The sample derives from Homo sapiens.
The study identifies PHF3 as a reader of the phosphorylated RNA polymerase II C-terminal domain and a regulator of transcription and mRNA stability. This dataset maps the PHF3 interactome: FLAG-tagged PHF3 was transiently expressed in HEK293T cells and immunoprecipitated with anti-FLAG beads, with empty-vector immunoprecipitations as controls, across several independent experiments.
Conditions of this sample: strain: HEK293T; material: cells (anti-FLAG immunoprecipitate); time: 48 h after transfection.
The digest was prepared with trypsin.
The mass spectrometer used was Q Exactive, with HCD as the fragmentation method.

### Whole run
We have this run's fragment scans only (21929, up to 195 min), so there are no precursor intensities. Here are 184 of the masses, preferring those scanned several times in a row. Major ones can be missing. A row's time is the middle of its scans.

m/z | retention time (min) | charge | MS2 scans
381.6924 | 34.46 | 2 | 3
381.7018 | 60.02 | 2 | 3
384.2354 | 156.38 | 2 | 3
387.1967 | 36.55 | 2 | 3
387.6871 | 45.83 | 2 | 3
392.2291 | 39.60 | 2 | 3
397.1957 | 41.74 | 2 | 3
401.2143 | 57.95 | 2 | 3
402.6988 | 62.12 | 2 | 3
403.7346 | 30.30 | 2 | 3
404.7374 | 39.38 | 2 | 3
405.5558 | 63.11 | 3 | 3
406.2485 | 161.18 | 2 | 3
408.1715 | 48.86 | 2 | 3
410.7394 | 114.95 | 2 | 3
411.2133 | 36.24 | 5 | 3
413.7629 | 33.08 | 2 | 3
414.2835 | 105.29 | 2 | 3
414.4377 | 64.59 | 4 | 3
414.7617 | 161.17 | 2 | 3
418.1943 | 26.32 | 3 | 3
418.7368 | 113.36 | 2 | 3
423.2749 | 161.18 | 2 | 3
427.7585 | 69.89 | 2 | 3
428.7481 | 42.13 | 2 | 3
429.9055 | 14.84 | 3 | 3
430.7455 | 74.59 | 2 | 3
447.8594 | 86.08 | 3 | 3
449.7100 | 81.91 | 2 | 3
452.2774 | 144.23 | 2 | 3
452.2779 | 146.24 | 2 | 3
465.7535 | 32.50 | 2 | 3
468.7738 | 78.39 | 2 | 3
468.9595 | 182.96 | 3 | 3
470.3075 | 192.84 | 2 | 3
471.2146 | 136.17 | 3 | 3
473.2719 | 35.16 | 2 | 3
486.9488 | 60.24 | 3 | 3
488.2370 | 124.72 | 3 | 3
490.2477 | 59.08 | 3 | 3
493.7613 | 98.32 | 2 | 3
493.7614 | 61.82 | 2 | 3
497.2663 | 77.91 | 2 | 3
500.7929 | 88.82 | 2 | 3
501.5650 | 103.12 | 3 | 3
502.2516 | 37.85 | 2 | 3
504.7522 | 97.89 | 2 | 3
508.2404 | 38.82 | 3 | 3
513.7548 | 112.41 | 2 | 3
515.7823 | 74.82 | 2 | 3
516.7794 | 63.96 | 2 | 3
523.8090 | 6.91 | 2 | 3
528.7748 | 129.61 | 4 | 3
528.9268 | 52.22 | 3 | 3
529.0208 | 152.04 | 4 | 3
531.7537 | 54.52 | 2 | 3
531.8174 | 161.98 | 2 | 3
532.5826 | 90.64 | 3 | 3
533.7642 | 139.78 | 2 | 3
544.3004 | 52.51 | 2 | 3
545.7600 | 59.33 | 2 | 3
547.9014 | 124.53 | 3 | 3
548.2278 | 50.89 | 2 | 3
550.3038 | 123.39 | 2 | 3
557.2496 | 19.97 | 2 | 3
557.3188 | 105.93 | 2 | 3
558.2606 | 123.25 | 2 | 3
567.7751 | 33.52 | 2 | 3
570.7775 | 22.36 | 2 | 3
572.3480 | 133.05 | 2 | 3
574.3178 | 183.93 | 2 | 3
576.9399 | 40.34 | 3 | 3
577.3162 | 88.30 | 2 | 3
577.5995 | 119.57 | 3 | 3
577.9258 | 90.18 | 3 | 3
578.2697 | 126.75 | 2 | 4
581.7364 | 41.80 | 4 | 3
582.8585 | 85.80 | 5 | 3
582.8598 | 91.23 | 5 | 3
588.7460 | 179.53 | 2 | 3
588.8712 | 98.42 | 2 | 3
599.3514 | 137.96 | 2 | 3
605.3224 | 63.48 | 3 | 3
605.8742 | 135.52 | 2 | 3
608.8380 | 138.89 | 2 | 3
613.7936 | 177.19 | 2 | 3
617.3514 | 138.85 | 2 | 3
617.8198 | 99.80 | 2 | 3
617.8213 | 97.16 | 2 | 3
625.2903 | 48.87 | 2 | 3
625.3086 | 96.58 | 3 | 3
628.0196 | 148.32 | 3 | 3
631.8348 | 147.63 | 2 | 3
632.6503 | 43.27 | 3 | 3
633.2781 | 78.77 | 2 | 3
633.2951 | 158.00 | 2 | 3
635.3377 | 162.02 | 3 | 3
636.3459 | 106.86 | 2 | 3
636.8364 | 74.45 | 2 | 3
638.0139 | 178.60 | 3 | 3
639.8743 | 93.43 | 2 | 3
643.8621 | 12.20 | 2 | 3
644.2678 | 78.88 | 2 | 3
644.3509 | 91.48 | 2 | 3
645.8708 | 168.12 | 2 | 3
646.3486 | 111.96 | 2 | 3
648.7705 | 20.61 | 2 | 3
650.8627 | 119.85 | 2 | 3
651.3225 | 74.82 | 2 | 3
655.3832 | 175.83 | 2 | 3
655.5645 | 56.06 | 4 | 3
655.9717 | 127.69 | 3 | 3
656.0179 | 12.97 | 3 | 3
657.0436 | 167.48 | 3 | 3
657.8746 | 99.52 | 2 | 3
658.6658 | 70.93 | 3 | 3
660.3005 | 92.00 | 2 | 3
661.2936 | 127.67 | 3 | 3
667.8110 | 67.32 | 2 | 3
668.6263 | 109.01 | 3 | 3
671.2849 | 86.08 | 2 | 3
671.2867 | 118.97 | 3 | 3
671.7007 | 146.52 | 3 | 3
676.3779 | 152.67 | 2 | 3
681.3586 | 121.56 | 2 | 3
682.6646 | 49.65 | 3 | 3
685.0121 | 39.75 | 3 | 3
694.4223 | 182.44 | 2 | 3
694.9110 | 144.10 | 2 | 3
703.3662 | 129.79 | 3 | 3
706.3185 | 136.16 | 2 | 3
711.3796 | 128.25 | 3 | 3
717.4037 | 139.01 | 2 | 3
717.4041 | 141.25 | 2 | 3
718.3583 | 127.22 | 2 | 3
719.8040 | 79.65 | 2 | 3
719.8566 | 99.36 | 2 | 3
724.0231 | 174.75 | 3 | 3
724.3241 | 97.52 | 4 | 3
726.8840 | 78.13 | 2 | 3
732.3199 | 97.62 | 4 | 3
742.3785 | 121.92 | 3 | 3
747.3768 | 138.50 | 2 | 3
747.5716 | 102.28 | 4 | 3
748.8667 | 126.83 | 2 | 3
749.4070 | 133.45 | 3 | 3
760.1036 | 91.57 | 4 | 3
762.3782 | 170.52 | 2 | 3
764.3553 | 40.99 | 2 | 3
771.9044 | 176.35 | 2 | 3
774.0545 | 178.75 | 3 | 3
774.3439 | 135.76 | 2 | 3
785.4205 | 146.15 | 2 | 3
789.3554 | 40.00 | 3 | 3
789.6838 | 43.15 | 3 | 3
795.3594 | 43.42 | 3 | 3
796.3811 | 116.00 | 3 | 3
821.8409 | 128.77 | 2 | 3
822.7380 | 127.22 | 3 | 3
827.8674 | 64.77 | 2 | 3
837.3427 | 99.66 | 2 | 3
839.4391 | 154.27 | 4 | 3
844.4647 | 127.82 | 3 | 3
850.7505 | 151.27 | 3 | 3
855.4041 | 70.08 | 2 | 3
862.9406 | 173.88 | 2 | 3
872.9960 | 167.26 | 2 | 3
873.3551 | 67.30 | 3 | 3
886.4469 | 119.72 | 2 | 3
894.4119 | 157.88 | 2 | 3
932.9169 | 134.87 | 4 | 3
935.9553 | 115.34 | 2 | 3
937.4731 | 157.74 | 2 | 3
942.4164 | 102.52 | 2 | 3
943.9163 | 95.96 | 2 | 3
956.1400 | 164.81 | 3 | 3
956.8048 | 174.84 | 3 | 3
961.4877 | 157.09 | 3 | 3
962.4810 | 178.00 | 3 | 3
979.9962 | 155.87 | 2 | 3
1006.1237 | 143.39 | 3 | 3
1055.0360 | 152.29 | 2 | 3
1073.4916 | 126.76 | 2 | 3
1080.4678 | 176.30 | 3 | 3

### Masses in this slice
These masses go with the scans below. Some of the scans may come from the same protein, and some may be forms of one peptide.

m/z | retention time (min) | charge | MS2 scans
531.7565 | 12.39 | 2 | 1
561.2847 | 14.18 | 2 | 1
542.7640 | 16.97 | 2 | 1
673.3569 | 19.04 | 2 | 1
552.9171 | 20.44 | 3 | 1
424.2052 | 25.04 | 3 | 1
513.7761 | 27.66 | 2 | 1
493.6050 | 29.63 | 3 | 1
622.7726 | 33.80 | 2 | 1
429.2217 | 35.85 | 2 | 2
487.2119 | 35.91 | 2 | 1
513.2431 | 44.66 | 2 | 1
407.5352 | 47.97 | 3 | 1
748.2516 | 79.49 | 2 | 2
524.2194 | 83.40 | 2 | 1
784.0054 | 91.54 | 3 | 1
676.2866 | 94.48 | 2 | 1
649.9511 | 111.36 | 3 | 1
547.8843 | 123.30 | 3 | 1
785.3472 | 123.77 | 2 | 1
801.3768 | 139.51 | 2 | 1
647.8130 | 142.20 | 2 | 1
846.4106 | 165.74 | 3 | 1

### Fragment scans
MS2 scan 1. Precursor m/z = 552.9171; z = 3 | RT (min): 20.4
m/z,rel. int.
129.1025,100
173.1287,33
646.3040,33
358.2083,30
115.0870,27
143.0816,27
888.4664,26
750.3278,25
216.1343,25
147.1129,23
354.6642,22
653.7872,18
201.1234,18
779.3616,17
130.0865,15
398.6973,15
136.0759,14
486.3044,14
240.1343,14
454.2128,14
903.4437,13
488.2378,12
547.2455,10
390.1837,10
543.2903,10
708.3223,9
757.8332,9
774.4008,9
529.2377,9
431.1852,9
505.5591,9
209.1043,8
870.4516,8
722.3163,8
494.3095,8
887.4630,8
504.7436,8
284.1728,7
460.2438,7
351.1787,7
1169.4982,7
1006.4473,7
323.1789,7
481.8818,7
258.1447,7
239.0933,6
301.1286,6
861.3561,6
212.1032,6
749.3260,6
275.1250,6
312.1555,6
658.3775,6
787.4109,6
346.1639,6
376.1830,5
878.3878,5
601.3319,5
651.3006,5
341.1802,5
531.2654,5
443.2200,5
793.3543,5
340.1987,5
Top candidate: AAAHHYGAQC[+45.9877]DKPNK, probability 0.99
Peaks accounted for:
- 147.1129: y1
- 358.2083: y3
- 486.3044: y4
- 601.3319: y5
- 750.3278: y6
- 878.3878: y7
- 1006.4473: y9
- 653.7872: y11^2
- 722.3163: y12^2
- 481.8818: y12^3
- 757.8332: y13^2
- 505.5591: y13^3
- 793.3543: y14^2
- 529.2377: y14^3
- 143.0816: b2
- 351.1787: b4
- 488.2378: b5
- 651.3006: b6
- 708.3223: b7
- 354.6642: b7^2
- 779.3616: b8
- 390.1837: b8^2
- 454.2128: b9^2
- 129.1025: y1-H2O
- 130.0865: y1-NH3
- 340.1987: y3-H2O
- 341.1802: y3-NH3
- 861.3561: y7-NH3
- 431.1852: y7-NH3^2
- 749.3260: y13-NH3^2
- 115.0870: a2
- 460.2438: a5
- 547.2455: parent-NH3^3
- 209.1043: internal AH
- 212.1032: internal PN
- 275.1250: internal HH
- 301.1286: internal HY
- 346.1639: internal AHH
- 136.0759: Imm-Y

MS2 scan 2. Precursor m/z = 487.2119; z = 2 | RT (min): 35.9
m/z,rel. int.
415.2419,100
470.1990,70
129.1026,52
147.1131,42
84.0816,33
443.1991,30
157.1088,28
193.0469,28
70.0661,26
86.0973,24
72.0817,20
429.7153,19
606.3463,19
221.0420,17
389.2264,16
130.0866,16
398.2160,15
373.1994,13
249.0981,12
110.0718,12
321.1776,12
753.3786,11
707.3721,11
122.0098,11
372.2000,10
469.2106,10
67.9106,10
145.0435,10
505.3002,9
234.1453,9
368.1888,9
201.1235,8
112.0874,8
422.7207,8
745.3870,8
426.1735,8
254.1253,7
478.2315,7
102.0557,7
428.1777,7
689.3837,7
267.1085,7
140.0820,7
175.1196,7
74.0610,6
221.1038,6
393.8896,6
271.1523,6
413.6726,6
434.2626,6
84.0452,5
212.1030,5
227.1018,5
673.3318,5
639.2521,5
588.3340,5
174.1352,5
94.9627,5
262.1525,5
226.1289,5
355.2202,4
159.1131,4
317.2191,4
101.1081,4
Top candidate: C[+45.9877]AM[+15.9949]TALSSK, probability 0.99
Peaks accounted for:
- 147.1131: y1
- 234.1453: y2
- 321.1776: y3
- 434.2626: y4
- 505.3002: y5
- 606.3463: y6
- 753.3786: y7
- 221.0420: b2
- 129.1026: y1-H2O
- 130.0866: y1-NH3
- 588.3340: y6-H2O
- 689.3837: y7-CH4SO
- 368.1888: y7-H2O^2
- 122.0098: a1
- 193.0469: a2
- 74.0610: Imm-T
- 84.0816: Imm-K-NH3
- 86.0973: Imm-L/I
- 101.1081: Imm-K

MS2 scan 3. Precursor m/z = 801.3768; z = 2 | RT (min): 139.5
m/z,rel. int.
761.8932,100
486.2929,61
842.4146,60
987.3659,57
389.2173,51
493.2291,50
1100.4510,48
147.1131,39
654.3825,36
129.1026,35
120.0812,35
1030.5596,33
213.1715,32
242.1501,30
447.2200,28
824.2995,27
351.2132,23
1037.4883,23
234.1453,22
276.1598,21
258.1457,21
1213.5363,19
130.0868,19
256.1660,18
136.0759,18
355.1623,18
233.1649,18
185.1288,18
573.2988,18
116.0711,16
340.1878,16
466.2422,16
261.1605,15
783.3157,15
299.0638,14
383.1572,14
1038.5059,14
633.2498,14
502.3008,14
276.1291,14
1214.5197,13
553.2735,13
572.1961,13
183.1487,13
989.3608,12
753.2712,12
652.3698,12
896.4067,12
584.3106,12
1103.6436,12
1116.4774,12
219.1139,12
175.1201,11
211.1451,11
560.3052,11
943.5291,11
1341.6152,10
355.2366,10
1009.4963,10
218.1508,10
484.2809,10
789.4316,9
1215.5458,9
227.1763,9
Top candidate: IFQILYANEGEC[+45.9877]R, probability 0.99
Peaks accounted for:
- 175.1201: y1
- 753.2712: y6
- 824.2995: y7
- 987.3659: y8
- 1100.4510: y9
- 1213.5363: y10
- 1341.6152: y11
- 261.1605: b2
- 389.2173: b3
- 502.3008: b4
- 233.1649: a2
- 355.2366: internal QIL
- 120.0812: Imm-F
- 136.0759: Imm-Y

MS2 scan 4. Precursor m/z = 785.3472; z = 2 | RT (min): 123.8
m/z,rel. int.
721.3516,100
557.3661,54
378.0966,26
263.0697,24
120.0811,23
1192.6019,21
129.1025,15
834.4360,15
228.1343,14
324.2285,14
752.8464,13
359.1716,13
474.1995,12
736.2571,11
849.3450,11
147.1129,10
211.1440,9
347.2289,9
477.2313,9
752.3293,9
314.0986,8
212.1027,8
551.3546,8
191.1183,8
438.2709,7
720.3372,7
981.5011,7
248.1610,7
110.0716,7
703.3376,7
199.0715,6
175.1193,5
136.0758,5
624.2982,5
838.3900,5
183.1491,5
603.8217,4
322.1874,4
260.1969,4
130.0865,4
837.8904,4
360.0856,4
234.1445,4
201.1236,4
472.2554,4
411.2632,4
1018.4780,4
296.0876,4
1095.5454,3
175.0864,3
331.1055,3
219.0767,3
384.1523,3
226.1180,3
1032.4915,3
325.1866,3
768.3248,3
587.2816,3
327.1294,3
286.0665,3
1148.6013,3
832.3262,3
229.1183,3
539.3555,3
Top candidate: M[+15.9949]DDPNFIPFGGDTK, probability 0.99
Peaks accounted for:
- 147.1129: y1
- 248.1610: y2
- 477.2313: y5
- 624.2982: y6
- 721.3516: y7
- 834.4360: y8
- 981.5011: y9
- 1095.5454: y10
- 1192.6019: y11
- 263.0697: b2
- 378.0966: b3
- 736.2571: b6
- 849.3450: b7
- 129.1025: y1-H2O
- 130.0865: y1-NH3
- 703.3376: y7-H2O
- 199.0715: b2-CH4SO
- 314.0986: b3-CH4SO
- 360.0856: b3-H2O
- 832.3262: b7-NH3
- 183.1491: internal IP-CO
- 211.1440: internal IP
- 212.1027: internal PN
- 327.1294: internal DPN
- 359.1716: internal PNF
- 472.2554: internal PNFI
- 474.1995: internal DPNF
- 120.0811: Imm-F

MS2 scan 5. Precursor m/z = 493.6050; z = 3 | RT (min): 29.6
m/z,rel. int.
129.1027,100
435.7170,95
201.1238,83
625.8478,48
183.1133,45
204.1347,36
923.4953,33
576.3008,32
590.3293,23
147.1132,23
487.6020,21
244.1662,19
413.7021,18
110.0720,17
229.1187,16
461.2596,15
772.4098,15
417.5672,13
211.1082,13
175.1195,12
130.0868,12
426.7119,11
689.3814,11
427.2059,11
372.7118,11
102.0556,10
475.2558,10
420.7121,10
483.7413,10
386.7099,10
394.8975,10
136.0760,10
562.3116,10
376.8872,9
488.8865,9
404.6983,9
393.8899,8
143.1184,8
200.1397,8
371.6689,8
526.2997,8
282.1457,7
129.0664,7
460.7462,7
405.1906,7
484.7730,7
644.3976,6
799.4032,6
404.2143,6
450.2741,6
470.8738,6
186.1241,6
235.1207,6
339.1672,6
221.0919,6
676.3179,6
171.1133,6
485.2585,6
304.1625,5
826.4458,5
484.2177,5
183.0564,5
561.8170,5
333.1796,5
Top candidate: EVAGAKPHITAAEGK, probability 0.99
Peaks accounted for:
- 147.1132: y1
- 204.1347: y2
- 333.1796: y3
- 404.2143: y4
- 475.2558: y5
- 576.3008: y6
- 689.3814: y7
- 826.4458: y8
- 923.4953: y9
- 526.2997: y10^2
- 561.8170: y11^2
- 590.3293: y12^2
- 393.8899: y12^3
- 625.8478: y13^2
- 417.5672: y13^3
- 229.1187: b2
- 129.1027: y1-H2O
- 130.0868: y1-NH3
- 186.1241: y2-H2O
- 211.1082: b2-H2O
- 282.1457: b3-H2O
- 339.1672: b4-H2O
- 772.4098: b8-H2O
- 386.7099: b8-H2O^2
- 102.0556: a1
- 201.1238: a2
- 487.6020: parent-H2O^3
- 129.0664: internal AG
- 143.1184: internal VA-CO
- 171.1133: internal VA
- 200.1397: internal AK
- 235.1207: internal PH
- 110.0720: Imm-H

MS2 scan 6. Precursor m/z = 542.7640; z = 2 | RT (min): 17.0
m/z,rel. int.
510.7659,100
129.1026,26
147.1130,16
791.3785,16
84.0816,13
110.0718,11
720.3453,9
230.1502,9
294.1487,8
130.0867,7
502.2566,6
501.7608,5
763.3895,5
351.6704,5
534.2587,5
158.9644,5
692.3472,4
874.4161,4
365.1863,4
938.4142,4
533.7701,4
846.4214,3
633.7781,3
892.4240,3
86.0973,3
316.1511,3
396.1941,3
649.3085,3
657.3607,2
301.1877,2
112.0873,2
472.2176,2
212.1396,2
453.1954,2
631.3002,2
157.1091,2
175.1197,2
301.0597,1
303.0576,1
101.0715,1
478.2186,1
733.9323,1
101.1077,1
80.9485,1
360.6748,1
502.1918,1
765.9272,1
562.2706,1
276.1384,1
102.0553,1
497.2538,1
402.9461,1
Top candidate: RSGNFSAAM[+15.9949]K, probability 0.99
Peaks accounted for:
- 147.1130: y1
- 294.1487: y2
- 365.1863: y3
- 562.2706: b5
- 649.3085: b6
- 720.3453: b7
- 360.6748: b7^2
- 791.3785: b8
- 396.1941: b8^2
- 938.4142: b9
- 129.1026: y1-H2O
- 130.0867: y1-NH3
- 230.1502: y2-CH4SO
- 276.1384: y2-H2O
- 301.1877: y3-CH4SO
- 631.3002: b6-H2O
- 316.1511: b6-H2O^2
- 351.6704: b7-H2O^2
- 874.4161: b9-CH4SO
- 692.3472: a7
- 763.3895: a8
- 510.7659: parent-CH4SO^2
- 84.0816: Imm-K-NH3
- 101.1077: Imm-K
- 112.0873: Imm-R-NH3

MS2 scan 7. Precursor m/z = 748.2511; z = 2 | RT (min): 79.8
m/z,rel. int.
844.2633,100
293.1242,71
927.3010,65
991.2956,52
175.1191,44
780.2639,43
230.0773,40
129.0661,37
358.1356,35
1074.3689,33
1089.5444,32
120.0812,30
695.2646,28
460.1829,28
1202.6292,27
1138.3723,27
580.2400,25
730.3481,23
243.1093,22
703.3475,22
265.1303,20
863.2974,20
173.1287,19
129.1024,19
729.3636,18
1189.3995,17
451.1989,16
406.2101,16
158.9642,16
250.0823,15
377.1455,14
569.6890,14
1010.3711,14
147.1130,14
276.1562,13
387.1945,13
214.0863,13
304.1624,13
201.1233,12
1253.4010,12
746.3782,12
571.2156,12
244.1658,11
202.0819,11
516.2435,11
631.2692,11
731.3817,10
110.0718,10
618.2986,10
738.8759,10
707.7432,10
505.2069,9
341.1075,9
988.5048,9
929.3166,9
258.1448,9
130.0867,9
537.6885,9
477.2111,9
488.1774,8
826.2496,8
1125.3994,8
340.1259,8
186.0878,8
Top candidate: GANDFM[+15.9949]C[+45.9877]DEM[+15.9949]ER, probability 0.99
Peaks accounted for:
- 175.1191: y1
- 304.1624: y2
- 451.1989: y3
- 580.2400: y4
- 695.2646: y5
- 844.2633: y6
- 991.2956: y7
- 1138.3723: y8
- 569.6890: y8^2
- 1253.4010: y9
- 129.0661: b2
- 243.1093: b3
- 358.1356: b4
- 505.2069: b5
- 516.2435: y4-CH4SO
- 631.2692: y5-CH4SO
- 780.2639: y6-CH4SO
- 826.2496: y6-H2O
- 927.3010: y7-CH4SO
- 1074.3689: y8-CH4SO
- 537.6885: y8-CH4SO^2
- 1189.3995: y9-CH4SO
- 340.1259: b4-H2O
- 341.1075: b4-NH3
- 488.1774: b5-NH3
- 477.2111: a5
- 377.1455: internal NDF
- 120.0812: Imm-F

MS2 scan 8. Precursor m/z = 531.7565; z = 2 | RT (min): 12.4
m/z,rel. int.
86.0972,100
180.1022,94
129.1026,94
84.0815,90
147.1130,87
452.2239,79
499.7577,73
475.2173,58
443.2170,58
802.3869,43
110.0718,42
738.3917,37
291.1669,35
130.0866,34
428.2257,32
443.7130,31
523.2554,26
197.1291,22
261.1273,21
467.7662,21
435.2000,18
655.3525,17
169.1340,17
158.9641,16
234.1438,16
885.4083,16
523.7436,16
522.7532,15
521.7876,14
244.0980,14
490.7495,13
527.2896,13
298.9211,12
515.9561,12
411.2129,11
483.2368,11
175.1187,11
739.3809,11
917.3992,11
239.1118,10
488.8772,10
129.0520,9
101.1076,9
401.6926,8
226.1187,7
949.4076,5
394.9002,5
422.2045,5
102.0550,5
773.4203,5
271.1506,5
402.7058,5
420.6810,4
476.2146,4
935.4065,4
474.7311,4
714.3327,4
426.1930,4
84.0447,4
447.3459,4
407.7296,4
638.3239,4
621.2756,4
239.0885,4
Top candidate: IM[+15.9949]M[+15.9949]QVHGSK, probability 0.99
Peaks accounted for:
- 147.1130: y1
- 234.1438: y2
- 291.1669: y3
- 428.2257: y4
- 527.2896: y5
- 655.3525: y6
- 802.3869: y7
- 401.6926: y7^2
- 475.2173: y8^2
- 261.1273: b2
- 129.1026: y1-H2O
- 130.0866: y1-NH3
- 638.3239: y6-NH3
- 738.3917: y7-CH4SO
- 443.2170: y8-CH4SO^2
- 197.1291: b2-CH4SO
- 499.7577: parent-CH4SO^2
- 522.7532: parent-H2O^2
- 84.0447: Imm-Q-NH3
- 84.0815: Imm-K-NH3
- 86.0972: Imm-L/I
- 101.1076: Imm-K
- 110.0718: Imm-H

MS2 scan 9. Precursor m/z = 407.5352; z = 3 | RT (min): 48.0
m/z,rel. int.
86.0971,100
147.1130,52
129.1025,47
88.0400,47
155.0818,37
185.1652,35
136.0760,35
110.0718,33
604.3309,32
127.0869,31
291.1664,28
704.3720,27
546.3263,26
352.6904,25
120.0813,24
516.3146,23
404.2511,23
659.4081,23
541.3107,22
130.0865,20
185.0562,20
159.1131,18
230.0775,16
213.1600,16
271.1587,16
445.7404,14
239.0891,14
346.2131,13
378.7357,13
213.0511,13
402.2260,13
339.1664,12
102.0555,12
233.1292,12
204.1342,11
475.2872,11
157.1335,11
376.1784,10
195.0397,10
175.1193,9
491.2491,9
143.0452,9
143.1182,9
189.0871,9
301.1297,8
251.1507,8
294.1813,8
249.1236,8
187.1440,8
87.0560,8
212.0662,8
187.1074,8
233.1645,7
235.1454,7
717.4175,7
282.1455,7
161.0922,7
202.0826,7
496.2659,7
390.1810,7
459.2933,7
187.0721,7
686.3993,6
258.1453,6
Top candidate: DNTSVYHISGK, probability 0.99
Peaks accounted for:
- 147.1130: y1
- 204.1342: y2
- 291.1664: y3
- 404.2511: y4
- 541.3107: y5
- 271.1587: y5^2
- 704.3720: y6
- 352.6904: y6^2
- 402.2260: y7^2
- 445.7404: y8^2
- 496.2659: y9^2
- 230.0775: b2
- 129.1025: y1-H2O
- 130.0865: y1-NH3
- 187.1074: y2-NH3
- 212.0662: b2-H2O
- 213.0511: b2-NH3
- 88.0400: a1
- 202.0826: a2
- 161.0922: internal TS-CO
- 189.0871: internal TS
- 251.1507: internal HI
- 258.1453: internal ISG
- 301.1297: internal YH
- 86.0971: Imm-L/I
- 87.0560: Imm-N
- 110.0718: Imm-H
- 136.0760: Imm-Y

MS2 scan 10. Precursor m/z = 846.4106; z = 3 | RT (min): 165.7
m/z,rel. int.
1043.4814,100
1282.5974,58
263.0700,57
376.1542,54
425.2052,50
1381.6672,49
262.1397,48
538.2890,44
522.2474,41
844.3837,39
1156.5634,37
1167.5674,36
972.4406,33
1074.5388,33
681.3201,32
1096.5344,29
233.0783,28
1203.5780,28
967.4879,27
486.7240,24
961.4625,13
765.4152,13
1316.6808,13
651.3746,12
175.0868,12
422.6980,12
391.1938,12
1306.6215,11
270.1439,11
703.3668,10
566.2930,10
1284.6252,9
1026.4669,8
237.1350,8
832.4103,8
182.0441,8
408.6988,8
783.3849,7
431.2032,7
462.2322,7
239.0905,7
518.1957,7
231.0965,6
Top candidate: VHTVEDYQAIVDAEW[+15.9949]NILYDK, probability 0.90
Peaks accounted for:
- 262.1397: y2
- 425.2052: y3
- 538.2890: y4
- 651.3746: y5
- 765.4152: y6
- 967.4879: y7
- 1096.5344: y8
- 1167.5674: y9
- 1282.5974: y10
- 1381.6672: y11
- 237.1350: b2
- 566.2930: b5
- 681.3201: b6
- 844.3837: b7
- 422.6980: b7^2
- 972.4406: b8
- 486.7240: b8^2
- 1043.4814: b9
- 522.2474: b9^2
- 1156.5634: b10
- 1026.4669: b9-NH3

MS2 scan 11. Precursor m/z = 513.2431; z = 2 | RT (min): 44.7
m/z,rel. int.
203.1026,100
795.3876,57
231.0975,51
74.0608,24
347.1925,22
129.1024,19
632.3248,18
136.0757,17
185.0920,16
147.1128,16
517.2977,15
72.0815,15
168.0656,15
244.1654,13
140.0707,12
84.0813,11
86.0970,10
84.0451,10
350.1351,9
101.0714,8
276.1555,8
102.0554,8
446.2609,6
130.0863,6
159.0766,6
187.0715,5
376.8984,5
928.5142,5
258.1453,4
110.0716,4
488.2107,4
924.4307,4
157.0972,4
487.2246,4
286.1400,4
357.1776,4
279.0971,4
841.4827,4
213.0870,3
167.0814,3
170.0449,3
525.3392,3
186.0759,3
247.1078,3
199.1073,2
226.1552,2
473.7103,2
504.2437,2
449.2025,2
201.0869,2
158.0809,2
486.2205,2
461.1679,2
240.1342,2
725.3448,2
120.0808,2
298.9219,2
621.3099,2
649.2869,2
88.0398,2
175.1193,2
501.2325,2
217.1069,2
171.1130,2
Top candidate: TEYDAVAEK, probability 0.99
Peaks accounted for:
- 147.1128: y1
- 276.1555: y2
- 347.1925: y3
- 446.2609: y4
- 517.2977: y5
- 632.3248: y6
- 795.3876: y7
- 924.4307: y8
- 231.0975: b2
- 129.1024: y1-H2O
- 130.0863: y1-NH3
- 258.1453: y2-H2O
- 213.0870: b2-H2O
- 74.0608: a1
- 203.1026: a2
- 159.0766: internal DA-CO
- 171.1130: internal AV
- 187.0715: internal DA
- 201.0869: internal AE
- 279.0971: internal YD
- 286.1400: internal DAV
- 350.1351: internal YDA
- 357.1776: internal DAVA
- 449.2025: internal YDAV
- 72.0815: Imm-V
- 84.0451: Imm-E-H2O
- 84.0813: Imm-K-NH3
- 88.0398: Imm-D
- 102.0554: Imm-E
- 136.0757: Imm-Y

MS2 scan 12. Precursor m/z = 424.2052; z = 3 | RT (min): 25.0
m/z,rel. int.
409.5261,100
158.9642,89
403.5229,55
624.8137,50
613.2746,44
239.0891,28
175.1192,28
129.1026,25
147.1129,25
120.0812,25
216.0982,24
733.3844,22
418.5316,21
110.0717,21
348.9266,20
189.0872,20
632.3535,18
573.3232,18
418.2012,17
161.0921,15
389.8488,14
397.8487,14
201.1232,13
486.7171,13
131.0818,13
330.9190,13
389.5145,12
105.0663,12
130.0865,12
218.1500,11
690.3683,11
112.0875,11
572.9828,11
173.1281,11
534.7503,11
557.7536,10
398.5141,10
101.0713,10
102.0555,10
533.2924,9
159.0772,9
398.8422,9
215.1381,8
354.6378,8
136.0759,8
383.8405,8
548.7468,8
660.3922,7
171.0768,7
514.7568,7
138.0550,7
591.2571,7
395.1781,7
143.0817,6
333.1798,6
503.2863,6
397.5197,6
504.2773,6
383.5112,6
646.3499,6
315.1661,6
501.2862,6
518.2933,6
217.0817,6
Top candidate: unidentified

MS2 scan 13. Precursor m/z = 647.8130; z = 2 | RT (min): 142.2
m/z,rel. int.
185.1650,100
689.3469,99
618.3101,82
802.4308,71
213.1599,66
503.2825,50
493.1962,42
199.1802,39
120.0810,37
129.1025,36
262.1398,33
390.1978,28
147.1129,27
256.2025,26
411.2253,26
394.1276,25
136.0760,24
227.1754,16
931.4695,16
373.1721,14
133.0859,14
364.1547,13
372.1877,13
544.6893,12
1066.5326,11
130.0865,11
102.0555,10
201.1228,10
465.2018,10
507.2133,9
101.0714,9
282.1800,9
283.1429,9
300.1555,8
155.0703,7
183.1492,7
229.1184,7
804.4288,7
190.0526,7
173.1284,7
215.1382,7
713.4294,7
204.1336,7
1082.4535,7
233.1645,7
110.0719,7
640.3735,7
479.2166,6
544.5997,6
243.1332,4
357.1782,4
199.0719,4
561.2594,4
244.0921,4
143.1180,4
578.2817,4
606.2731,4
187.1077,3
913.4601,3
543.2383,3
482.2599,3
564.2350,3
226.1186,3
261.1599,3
Top candidate: VLC[+47.9847]ELADLQDK, probability 0.90
Peaks accounted for:
- 147.1129: y1
- 262.1398: y2
- 390.1978: y3
- 503.2825: y4
- 618.3101: y5
- 689.3469: y6
- 802.4308: y7
- 931.4695: y8
- 213.1599: b2
- 364.1547: b3
- 493.1962: b4
- 129.1025: y1-H2O
- 130.0865: y1-NH3
- 372.1877: y3-H2O
- 373.1721: y3-NH3
- 913.4601: y8-H2O
- 185.1650: a2
- 465.2018: a4
- 201.1228: internal DL-CO
- 215.1382: internal EL-CO
- 229.1184: internal DL
- 243.1332: internal EL
- 244.0921: internal QD
- 300.1555: internal LAD
- 357.1782: internal DLQ
- 394.1276: internal LC[+47.9847]E
- 507.2133: internal LC[+47.9847]EL
- 101.0714: Imm-Q
- 102.0555: Imm-E

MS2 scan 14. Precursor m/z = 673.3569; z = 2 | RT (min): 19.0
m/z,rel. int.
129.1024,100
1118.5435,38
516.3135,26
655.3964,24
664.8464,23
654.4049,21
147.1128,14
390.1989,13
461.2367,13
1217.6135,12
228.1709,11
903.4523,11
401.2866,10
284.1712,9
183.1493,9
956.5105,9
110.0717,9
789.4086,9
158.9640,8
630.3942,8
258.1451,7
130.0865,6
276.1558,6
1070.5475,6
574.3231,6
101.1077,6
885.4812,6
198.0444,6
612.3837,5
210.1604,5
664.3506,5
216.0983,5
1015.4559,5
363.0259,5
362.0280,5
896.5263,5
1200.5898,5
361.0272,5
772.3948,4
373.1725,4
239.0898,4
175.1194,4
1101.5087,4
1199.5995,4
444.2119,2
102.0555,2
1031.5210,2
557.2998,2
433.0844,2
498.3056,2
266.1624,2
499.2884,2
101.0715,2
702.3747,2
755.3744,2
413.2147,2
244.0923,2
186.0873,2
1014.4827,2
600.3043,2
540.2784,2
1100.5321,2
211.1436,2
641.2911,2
Top candidate: KVSQNSQLANEK, probability 0.99
Peaks accounted for:
- 147.1128: y1
- 276.1558: y2
- 390.1989: y3
- 461.2367: y4
- 574.3231: y5
- 702.3747: y6
- 789.4086: y7
- 903.4523: y8
- 1031.5210: y9
- 1118.5435: y10
- 1217.6135: y11
- 228.1709: b2
- 557.2998: b5
- 772.3948: b7
- 885.4812: b8
- 956.5105: b9
- 1070.5475: b10
- 1199.5995: b11
- 600.3043: b11^2
- 129.1024: y1-H2O
- 130.0865: y1-NH3
- 258.1451: y2-H2O
- 373.1725: y3-NH3
- 444.2119: y4-NH3
- 1014.4827: y9-NH3
- 1100.5321: y10-H2O
- 1101.5087: y10-NH3
- 1200.5898: y11-NH3
- 210.1604: b2-H2O
- 211.1436: b2-NH3
- 540.2784: b5-NH3
- 755.3744: b7-NH3
- 101.1077: a1
- 664.3506: parent-H2O^2
- 664.8464: parent-NH3^2
- 186.0873: internal AN
- 216.0983: internal SQ
- 244.0923: internal NE
- 101.0715: Imm-Q
- 102.0555: Imm-E

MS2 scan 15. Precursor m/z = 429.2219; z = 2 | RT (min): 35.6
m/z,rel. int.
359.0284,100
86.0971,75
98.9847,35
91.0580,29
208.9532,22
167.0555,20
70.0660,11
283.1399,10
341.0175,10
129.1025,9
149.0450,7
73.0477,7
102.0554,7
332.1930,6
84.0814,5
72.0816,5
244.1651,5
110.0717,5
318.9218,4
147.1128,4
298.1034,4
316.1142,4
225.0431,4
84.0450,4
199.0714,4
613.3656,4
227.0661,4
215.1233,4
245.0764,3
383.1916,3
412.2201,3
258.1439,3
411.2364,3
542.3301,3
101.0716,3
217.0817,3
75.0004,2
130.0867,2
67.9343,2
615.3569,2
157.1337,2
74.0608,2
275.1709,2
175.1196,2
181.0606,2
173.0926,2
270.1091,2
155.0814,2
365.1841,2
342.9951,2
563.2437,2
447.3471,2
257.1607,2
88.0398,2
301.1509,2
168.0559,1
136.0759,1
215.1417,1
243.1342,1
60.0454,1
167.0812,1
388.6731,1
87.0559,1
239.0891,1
Top candidate: EDALPGQK, probability 0.99
Peaks accounted for:
- 147.1128: y1
- 275.1709: y2
- 332.1930: y3
- 215.1233: y4^2
- 542.3301: y5
- 613.3656: y6
- 245.0764: b2
- 316.1142: b3
- 129.1025: y1-H2O
- 130.0867: y1-NH3
- 257.1607: y2-H2O
- 258.1439: y2-NH3
- 411.2364: y4-H2O
- 412.2201: y4-NH3
- 227.0661: b2-H2O
- 298.1034: b3-H2O
- 102.0554: a1
- 217.0817: a2
- 283.1399: internal PGQ
- 70.0660: Imm-P
- 84.0450: Imm-E-H2O
- 84.0814: Imm-K-NH3
- 86.0971: Imm-L/I
- 88.0398: Imm-D
- 101.0716: Imm-Q

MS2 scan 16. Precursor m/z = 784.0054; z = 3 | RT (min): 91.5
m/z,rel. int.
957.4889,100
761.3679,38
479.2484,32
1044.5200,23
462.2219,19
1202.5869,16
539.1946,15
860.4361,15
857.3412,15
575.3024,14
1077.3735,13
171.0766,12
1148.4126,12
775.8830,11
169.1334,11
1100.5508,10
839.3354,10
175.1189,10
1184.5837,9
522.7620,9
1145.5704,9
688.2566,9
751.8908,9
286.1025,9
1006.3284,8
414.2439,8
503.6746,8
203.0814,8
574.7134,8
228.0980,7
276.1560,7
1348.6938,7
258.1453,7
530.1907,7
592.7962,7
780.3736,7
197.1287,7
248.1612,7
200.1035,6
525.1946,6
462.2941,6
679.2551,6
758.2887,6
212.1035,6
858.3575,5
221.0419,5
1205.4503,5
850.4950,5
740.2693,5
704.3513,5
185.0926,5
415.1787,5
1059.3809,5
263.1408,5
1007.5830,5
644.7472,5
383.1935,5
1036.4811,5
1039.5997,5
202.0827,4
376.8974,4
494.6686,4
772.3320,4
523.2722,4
Top candidate: EM[+15.9949]EHNTVC[+45.9877]AAGTSPVGEIGEEK, probability 0.99
Peaks accounted for:
- 276.1560: y2
- 462.2219: y4
- 575.3024: y5
- 704.3513: y6
- 761.3679: y7
- 860.4361: y8
- 957.4889: y9
- 479.2484: y9^2
- 1044.5200: y10
- 522.7620: y10^2
- 1145.5704: y11
- 1202.5869: y12
- 758.2887: b6
- 857.3412: b7
- 1006.3284: b8
- 503.6746: b8^2
- 1077.3735: b9
- 539.1946: b9^2
- 1148.4126: b10
- 574.7134: b10^2
- 1205.4503: b11
- 258.1453: y2-H2O
- 1184.5837: y12-H2O
- 592.7962: y12-H2O^2
- 740.2693: b6-H2O
- 839.3354: b7-H2O
- 494.6686: b8-H2O^2
- 1059.3809: b9-H2O
- 530.1907: b9-H2O^2
- 644.7472: b12-H2O^2
- 688.2566: b13-H2O^2
- 169.1334: internal PV-CO
- 185.0926: internal SP
- 197.1287: internal PV
- 200.1035: internal AAG
- 221.0419: internal C[+45.9877]A
- 383.1935: internal PVGE

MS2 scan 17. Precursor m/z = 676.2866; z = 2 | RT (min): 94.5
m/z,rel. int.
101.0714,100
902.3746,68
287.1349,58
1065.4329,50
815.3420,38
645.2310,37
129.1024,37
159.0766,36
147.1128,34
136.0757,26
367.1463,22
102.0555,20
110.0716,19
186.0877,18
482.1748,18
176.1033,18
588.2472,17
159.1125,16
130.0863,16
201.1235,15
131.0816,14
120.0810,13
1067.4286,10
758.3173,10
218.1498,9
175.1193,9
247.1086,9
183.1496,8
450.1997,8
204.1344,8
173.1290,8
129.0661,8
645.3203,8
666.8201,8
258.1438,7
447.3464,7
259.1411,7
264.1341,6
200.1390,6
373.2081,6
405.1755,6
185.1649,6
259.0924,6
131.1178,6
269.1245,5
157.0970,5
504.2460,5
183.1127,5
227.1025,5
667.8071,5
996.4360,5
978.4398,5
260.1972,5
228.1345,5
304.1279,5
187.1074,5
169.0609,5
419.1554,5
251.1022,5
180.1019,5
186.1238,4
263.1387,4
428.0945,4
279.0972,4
Top candidate: TGQYSGIYDC[+45.9877]AK, probability 0.99
Peaks accounted for:
- 147.1128: y1
- 218.1498: y2
- 367.1463: y3
- 482.1748: y4
- 645.2310: y5
- 758.3173: y6
- 815.3420: y7
- 902.3746: y8
- 1065.4329: y9
- 159.0766: b2
- 287.1349: b3
- 450.1997: b4
- 129.1024: y1-H2O
- 130.0863: y1-NH3
- 200.1390: y2-H2O
- 201.1235: y2-NH3
- 588.2472: y10-H2O^2
- 269.1245: b3-H2O
- 131.0816: a2
- 259.1411: a3
- 186.0877: internal GQ
- 251.1022: internal YS
- 258.1438: internal SGI
- 279.0972: internal YD
- 428.0945: internal YDC[+45.9877]
- 101.0714: Imm-Q
- 136.0757: Imm-Y

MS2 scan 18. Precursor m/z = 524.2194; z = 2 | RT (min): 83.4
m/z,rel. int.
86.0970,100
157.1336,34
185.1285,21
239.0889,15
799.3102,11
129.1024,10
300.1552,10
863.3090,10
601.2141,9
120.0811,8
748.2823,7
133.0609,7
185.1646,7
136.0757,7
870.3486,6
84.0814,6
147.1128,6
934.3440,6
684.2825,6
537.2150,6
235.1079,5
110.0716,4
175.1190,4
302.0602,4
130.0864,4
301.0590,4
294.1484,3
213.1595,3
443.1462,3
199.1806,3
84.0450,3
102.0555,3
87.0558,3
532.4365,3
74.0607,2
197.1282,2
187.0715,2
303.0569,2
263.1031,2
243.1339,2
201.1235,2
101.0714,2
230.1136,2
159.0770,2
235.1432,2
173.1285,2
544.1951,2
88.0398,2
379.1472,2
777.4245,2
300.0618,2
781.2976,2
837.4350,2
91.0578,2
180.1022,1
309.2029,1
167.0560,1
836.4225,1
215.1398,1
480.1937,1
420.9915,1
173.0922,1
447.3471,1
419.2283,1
Top candidate: LADFGTC[+45.9877]M[+15.9949]K, probability 0.99
Peaks accounted for:
- 147.1128: y1
- 294.1484: y2
- 443.1462: y3
- 544.1951: y4
- 601.2141: y5
- 748.2823: y6
- 863.3090: y7
- 934.3440: y8
- 185.1285: b2
- 300.1552: b3
- 129.1024: y1-H2O
- 130.0864: y1-NH3
- 379.1472: y3-CH4SO
- 480.1937: y4-CH4SO
- 537.2150: y5-CH4SO
- 684.2825: y6-CH4SO
- 799.3102: y7-CH4SO
- 870.3486: y8-CH4SO
- 157.1336: a2
- 159.0770: internal GT
- 187.0715: internal AD
- 235.1079: internal DF-CO
- 263.1031: internal DF
- 74.0607: Imm-T
- 84.0814: Imm-K-NH3
- 86.0970: Imm-L/I
- 88.0398: Imm-D
- 120.0811: Imm-F

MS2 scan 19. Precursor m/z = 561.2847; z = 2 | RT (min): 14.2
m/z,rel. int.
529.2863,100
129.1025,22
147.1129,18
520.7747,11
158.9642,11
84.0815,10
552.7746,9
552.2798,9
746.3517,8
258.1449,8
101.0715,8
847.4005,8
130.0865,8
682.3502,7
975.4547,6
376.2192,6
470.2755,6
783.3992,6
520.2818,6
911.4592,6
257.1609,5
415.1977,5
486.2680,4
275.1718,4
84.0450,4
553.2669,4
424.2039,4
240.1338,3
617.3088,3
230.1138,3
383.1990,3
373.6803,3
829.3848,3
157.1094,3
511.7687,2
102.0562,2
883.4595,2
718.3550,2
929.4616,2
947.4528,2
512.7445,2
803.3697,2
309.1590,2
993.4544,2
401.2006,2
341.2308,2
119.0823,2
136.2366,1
Top candidate: RIAEM[+15.9949]ETQK, probability 0.99
Peaks accounted for:
- 147.1129: y1
- 275.1718: y2
- 376.2192: y3
- 341.2308: b3
- 470.2755: b4
- 617.3088: b5
- 309.1590: b5^2
- 746.3517: b6
- 373.6803: b6^2
- 847.4005: b7
- 424.2039: b7^2
- 975.4547: b8
- 129.1025: y1-H2O
- 130.0865: y1-NH3
- 257.1609: y2-H2O
- 258.1449: y2-NH3
- 947.4528: y8-H2O
- 682.3502: b6-CH4SO
- 783.3992: b7-CH4SO
- 829.3848: b7-H2O
- 415.1977: b7-H2O^2
- 911.4592: b8-CH4SO
- 718.3550: a6
- 529.2863: parent-CH4SO^2
- 552.2798: parent-H2O^2
- 552.7746: parent-NH3^2
- 84.0450: Imm-E-H2O
- 84.0815: Imm-K-NH3
- 101.0715: Imm-Q
- 102.0562: Imm-E

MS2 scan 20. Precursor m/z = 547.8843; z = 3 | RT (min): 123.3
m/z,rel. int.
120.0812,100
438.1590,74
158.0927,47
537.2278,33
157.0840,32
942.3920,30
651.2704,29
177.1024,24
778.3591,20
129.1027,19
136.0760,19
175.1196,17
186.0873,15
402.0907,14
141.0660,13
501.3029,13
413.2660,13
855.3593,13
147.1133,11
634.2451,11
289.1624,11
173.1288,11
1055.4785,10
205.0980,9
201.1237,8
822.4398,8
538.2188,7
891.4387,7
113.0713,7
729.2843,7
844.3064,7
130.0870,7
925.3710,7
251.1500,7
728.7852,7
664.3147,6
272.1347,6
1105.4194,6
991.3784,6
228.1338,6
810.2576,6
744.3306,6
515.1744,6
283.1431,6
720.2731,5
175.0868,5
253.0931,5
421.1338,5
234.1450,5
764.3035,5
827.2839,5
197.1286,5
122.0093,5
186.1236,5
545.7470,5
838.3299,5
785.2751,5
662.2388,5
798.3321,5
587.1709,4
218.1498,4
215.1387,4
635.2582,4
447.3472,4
Top candidate: NAC[+45.9877]DHLSGFNVC[+45.9877]NR, probability 0.99
Peaks accounted for:
- 175.1196: y1
- 289.1624: y2
- 438.1590: y3
- 537.2278: y4
- 651.2704: y5
- 798.3321: y6
- 855.3593: y7
- 942.3920: y8
- 1055.4785: y9
- 728.7852: y12^2
- 764.3035: y13^2
- 186.0873: b2
- 587.1709: b5
- 844.3064: b8
- 991.3784: b9
- 1105.4194: b10
- 272.1347: y2-NH3
- 421.1338: y3-NH3
- 634.2451: y5-NH3
- 838.3299: y7-NH3
- 925.3710: y8-NH3
- 720.2731: y12-NH3^2
- 827.2839: b8-NH3
- 158.0927: a2
- 173.1288: internal LS-CO
- 177.1024: internal GF-CO
- 201.1237: internal LS
- 205.0980: internal GF
- 251.1500: internal HL
- 253.0931: internal DH
- 402.0907: internal C[+45.9877]DH
- 515.1744: internal C[+45.9877]DHL
- 120.0812: Imm-F
- 729.2843: y12^2 M+1

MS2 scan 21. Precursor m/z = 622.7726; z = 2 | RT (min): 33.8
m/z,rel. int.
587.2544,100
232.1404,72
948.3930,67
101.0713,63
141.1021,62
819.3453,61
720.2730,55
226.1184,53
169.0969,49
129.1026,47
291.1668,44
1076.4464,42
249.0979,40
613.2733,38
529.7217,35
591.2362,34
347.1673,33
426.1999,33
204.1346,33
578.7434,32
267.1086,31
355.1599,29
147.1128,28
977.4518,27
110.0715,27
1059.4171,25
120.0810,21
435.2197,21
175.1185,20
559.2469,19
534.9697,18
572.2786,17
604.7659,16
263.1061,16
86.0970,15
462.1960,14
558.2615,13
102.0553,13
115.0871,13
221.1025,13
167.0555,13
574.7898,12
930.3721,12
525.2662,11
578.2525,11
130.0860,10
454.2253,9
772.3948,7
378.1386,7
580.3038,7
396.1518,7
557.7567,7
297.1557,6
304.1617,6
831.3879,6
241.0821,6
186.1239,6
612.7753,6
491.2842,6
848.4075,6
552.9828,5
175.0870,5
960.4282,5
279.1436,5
Top candidate: APQEVEEDDGR, probability 0.99
Peaks accounted for:
- 175.1185: y1
- 232.1404: y2
- 347.1673: y3
- 462.1960: y4
- 591.2362: y5
- 720.2730: y6
- 819.3453: y7
- 948.3930: y8
- 1076.4464: y9
- 587.2544: y10^2
- 169.0969: b2
- 297.1557: b3
- 426.1999: b4
- 525.2662: b5
- 930.3721: y8-H2O
- 1059.4171: y9-NH3
- 529.7217: y9-H2O^2
- 578.2525: y10-H2O^2
- 578.7434: y10-NH3^2
- 279.1436: b3-H2O
- 141.1021: a2
- 226.1184: internal PQ
- 355.1599: internal PQE
- 101.0713: Imm-Q
- 102.0553: Imm-E

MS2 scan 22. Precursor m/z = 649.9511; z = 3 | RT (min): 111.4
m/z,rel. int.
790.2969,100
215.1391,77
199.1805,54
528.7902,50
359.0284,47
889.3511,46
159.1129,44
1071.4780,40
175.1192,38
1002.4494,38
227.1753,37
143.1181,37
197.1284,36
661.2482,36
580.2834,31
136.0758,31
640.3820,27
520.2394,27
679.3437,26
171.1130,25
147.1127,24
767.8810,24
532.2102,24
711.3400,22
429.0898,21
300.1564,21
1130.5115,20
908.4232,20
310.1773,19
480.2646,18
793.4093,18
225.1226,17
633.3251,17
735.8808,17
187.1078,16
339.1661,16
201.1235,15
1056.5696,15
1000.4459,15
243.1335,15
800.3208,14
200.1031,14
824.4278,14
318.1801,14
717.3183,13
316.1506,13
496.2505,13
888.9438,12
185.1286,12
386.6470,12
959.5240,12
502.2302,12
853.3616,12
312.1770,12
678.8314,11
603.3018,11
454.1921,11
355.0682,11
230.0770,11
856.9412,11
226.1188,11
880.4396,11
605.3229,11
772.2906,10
Top candidate: ELNDM[+15.9949]QAQLVEEC[+45.9877]AHR, probability 0.99
Peaks accounted for:
- 175.1192: y1
- 312.1770: y2
- 532.2102: y4
- 661.2482: y5
- 790.2969: y6
- 889.3511: y7
- 1002.4494: y8
- 1130.5115: y9
- 853.3616: y14^2
- 243.1335: b2
- 772.2906: y6-H2O
- 386.6470: y6-H2O^2
- 225.1226: b2-H2O
- 339.1661: b3-H2O
- 454.1921: b4-H2O
- 800.3208: b7-H2O
- 215.1391: a2

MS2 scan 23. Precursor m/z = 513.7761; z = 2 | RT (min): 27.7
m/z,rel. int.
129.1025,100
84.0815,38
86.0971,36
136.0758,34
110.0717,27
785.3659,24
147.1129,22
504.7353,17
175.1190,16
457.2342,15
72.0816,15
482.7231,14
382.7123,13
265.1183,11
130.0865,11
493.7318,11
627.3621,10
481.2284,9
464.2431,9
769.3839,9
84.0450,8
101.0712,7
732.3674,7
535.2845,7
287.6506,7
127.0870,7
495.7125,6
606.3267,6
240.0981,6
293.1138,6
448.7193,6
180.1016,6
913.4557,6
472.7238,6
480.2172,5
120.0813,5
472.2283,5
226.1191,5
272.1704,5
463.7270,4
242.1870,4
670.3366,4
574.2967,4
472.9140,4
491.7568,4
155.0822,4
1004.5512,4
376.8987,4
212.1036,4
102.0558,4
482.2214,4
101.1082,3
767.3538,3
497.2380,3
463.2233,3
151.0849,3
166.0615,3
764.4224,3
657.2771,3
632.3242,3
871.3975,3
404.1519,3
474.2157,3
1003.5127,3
Top candidate: KLDDHRSR, probability 0.90
Peaks accounted for:
- 175.1190: y1
- 670.3366: y5
- 785.3659: y6
- 242.1870: b2
- 767.3538: y6-H2O
- 101.1082: a1
- 84.0815: Imm-K-NH3
- 86.0971: Imm-L/I
- 110.0717: Imm-H

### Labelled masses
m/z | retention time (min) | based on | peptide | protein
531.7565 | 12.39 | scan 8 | IM[+15.9949]M[+15.9949]QVHGSK | SLC25A24
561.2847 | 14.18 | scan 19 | RIAEM[+15.9949]ETQK | SMC4
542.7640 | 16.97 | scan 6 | RSGNFSAAM[+15.9949]K | SON
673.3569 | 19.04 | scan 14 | KVSQNSQLANEK | ROCK1
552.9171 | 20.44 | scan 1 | AAAHHYGAQC[+45.9877]DKPNK | NDUFA8
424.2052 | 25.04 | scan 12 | unassigned | -
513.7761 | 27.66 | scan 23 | KLDDHRSR | CHD1
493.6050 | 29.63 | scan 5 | EVAGAKPHITAAEGK | IMMT
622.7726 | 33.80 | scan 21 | APQEVEEDDGR | TACC3
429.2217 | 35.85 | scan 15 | EDALPGQK | BSG
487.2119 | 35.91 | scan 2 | C[+45.9877]AM[+15.9949]TALSSK | CCT7
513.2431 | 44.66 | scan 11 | TEYDAVAEK | SMC4
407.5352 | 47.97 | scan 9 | DNTSVYHISGK | SMC4
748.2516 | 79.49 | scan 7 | GANDFM[+15.9949]C[+45.9877]DEM[+15.9949]ER | TCP1
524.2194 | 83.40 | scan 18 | LADFGTC[+45.9877]M[+15.9949]K | ROCK1 (or a close relative)
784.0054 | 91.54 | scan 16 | EM[+15.9949]EHNTVC[+45.9877]AAGTSPVGEIGEEK | SON
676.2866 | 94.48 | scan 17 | TGQYSGIYDC[+45.9877]AK | SLC25A24
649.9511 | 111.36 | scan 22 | ELNDM[+15.9949]QAQLVEEC[+45.9877]AHR | ROCK1
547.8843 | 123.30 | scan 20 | NAC[+45.9877]DHLSGFNVC[+45.9877]NR | SF3B6
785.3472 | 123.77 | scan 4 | M[+15.9949]DDPNFIPFGGDTK | TACC3
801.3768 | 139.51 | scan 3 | IFQILYANEGEC[+45.9877]R | ROCK1
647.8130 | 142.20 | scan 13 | VLC[+47.9847]ELADLQDK | TCP1
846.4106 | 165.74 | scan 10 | VHTVEDYQAIVDAEW[+15.9949]NILYDK | CCT7

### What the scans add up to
- Scans 2 and 10: 2 peptides of T-complex protein 1 subunit eta (CCT7, Q99832). These scans cover residues 158-166 and 257-277 of its 543 residues.
- Scans 3, 14, 18 and 22: 4 peptides of Rho-associated protein kinase 1 (ROCK1, Q13464). These scans cover residues 214-222, 528-539, 1058-1073 and 1195-1207 of its 1354 residues. 1 of the peptides could also come from a close relative.
- Scans 4 and 21: 2 peptides of Transforming acidic coiled-coil-containing protein 3 (TACC3, Q9Y6A5). These scans cover residues 377-387 and 410-423 of its 838 residues.
- Scans 6 and 16: 2 peptides of Protein SON (SON, P18583). These scans cover residues 1544-1565 and 2356-2365 of its 2426 residues.
- Scans 7 and 13: 2 peptides of T-complex protein 1 subunit alpha (TCP1, P17987). These scans cover residues 74-84 and 379-390 of its 556 residues.
- Scans 8 and 17: 2 peptides of Mitochondrial adenyl nucleotide antiporter SLC25A24 (SLC25A24, Q6NUK1). These scans cover residues 220-228 and 321-332 of its 477 residues.
- Scans 9, 11 and 19: 3 peptides of Structural maintenance of chromosomes protein 4 (SMC4, Q9NTJ3). These scans cover residues 192-202, 333-341 and 868-876 of its 1288 residues.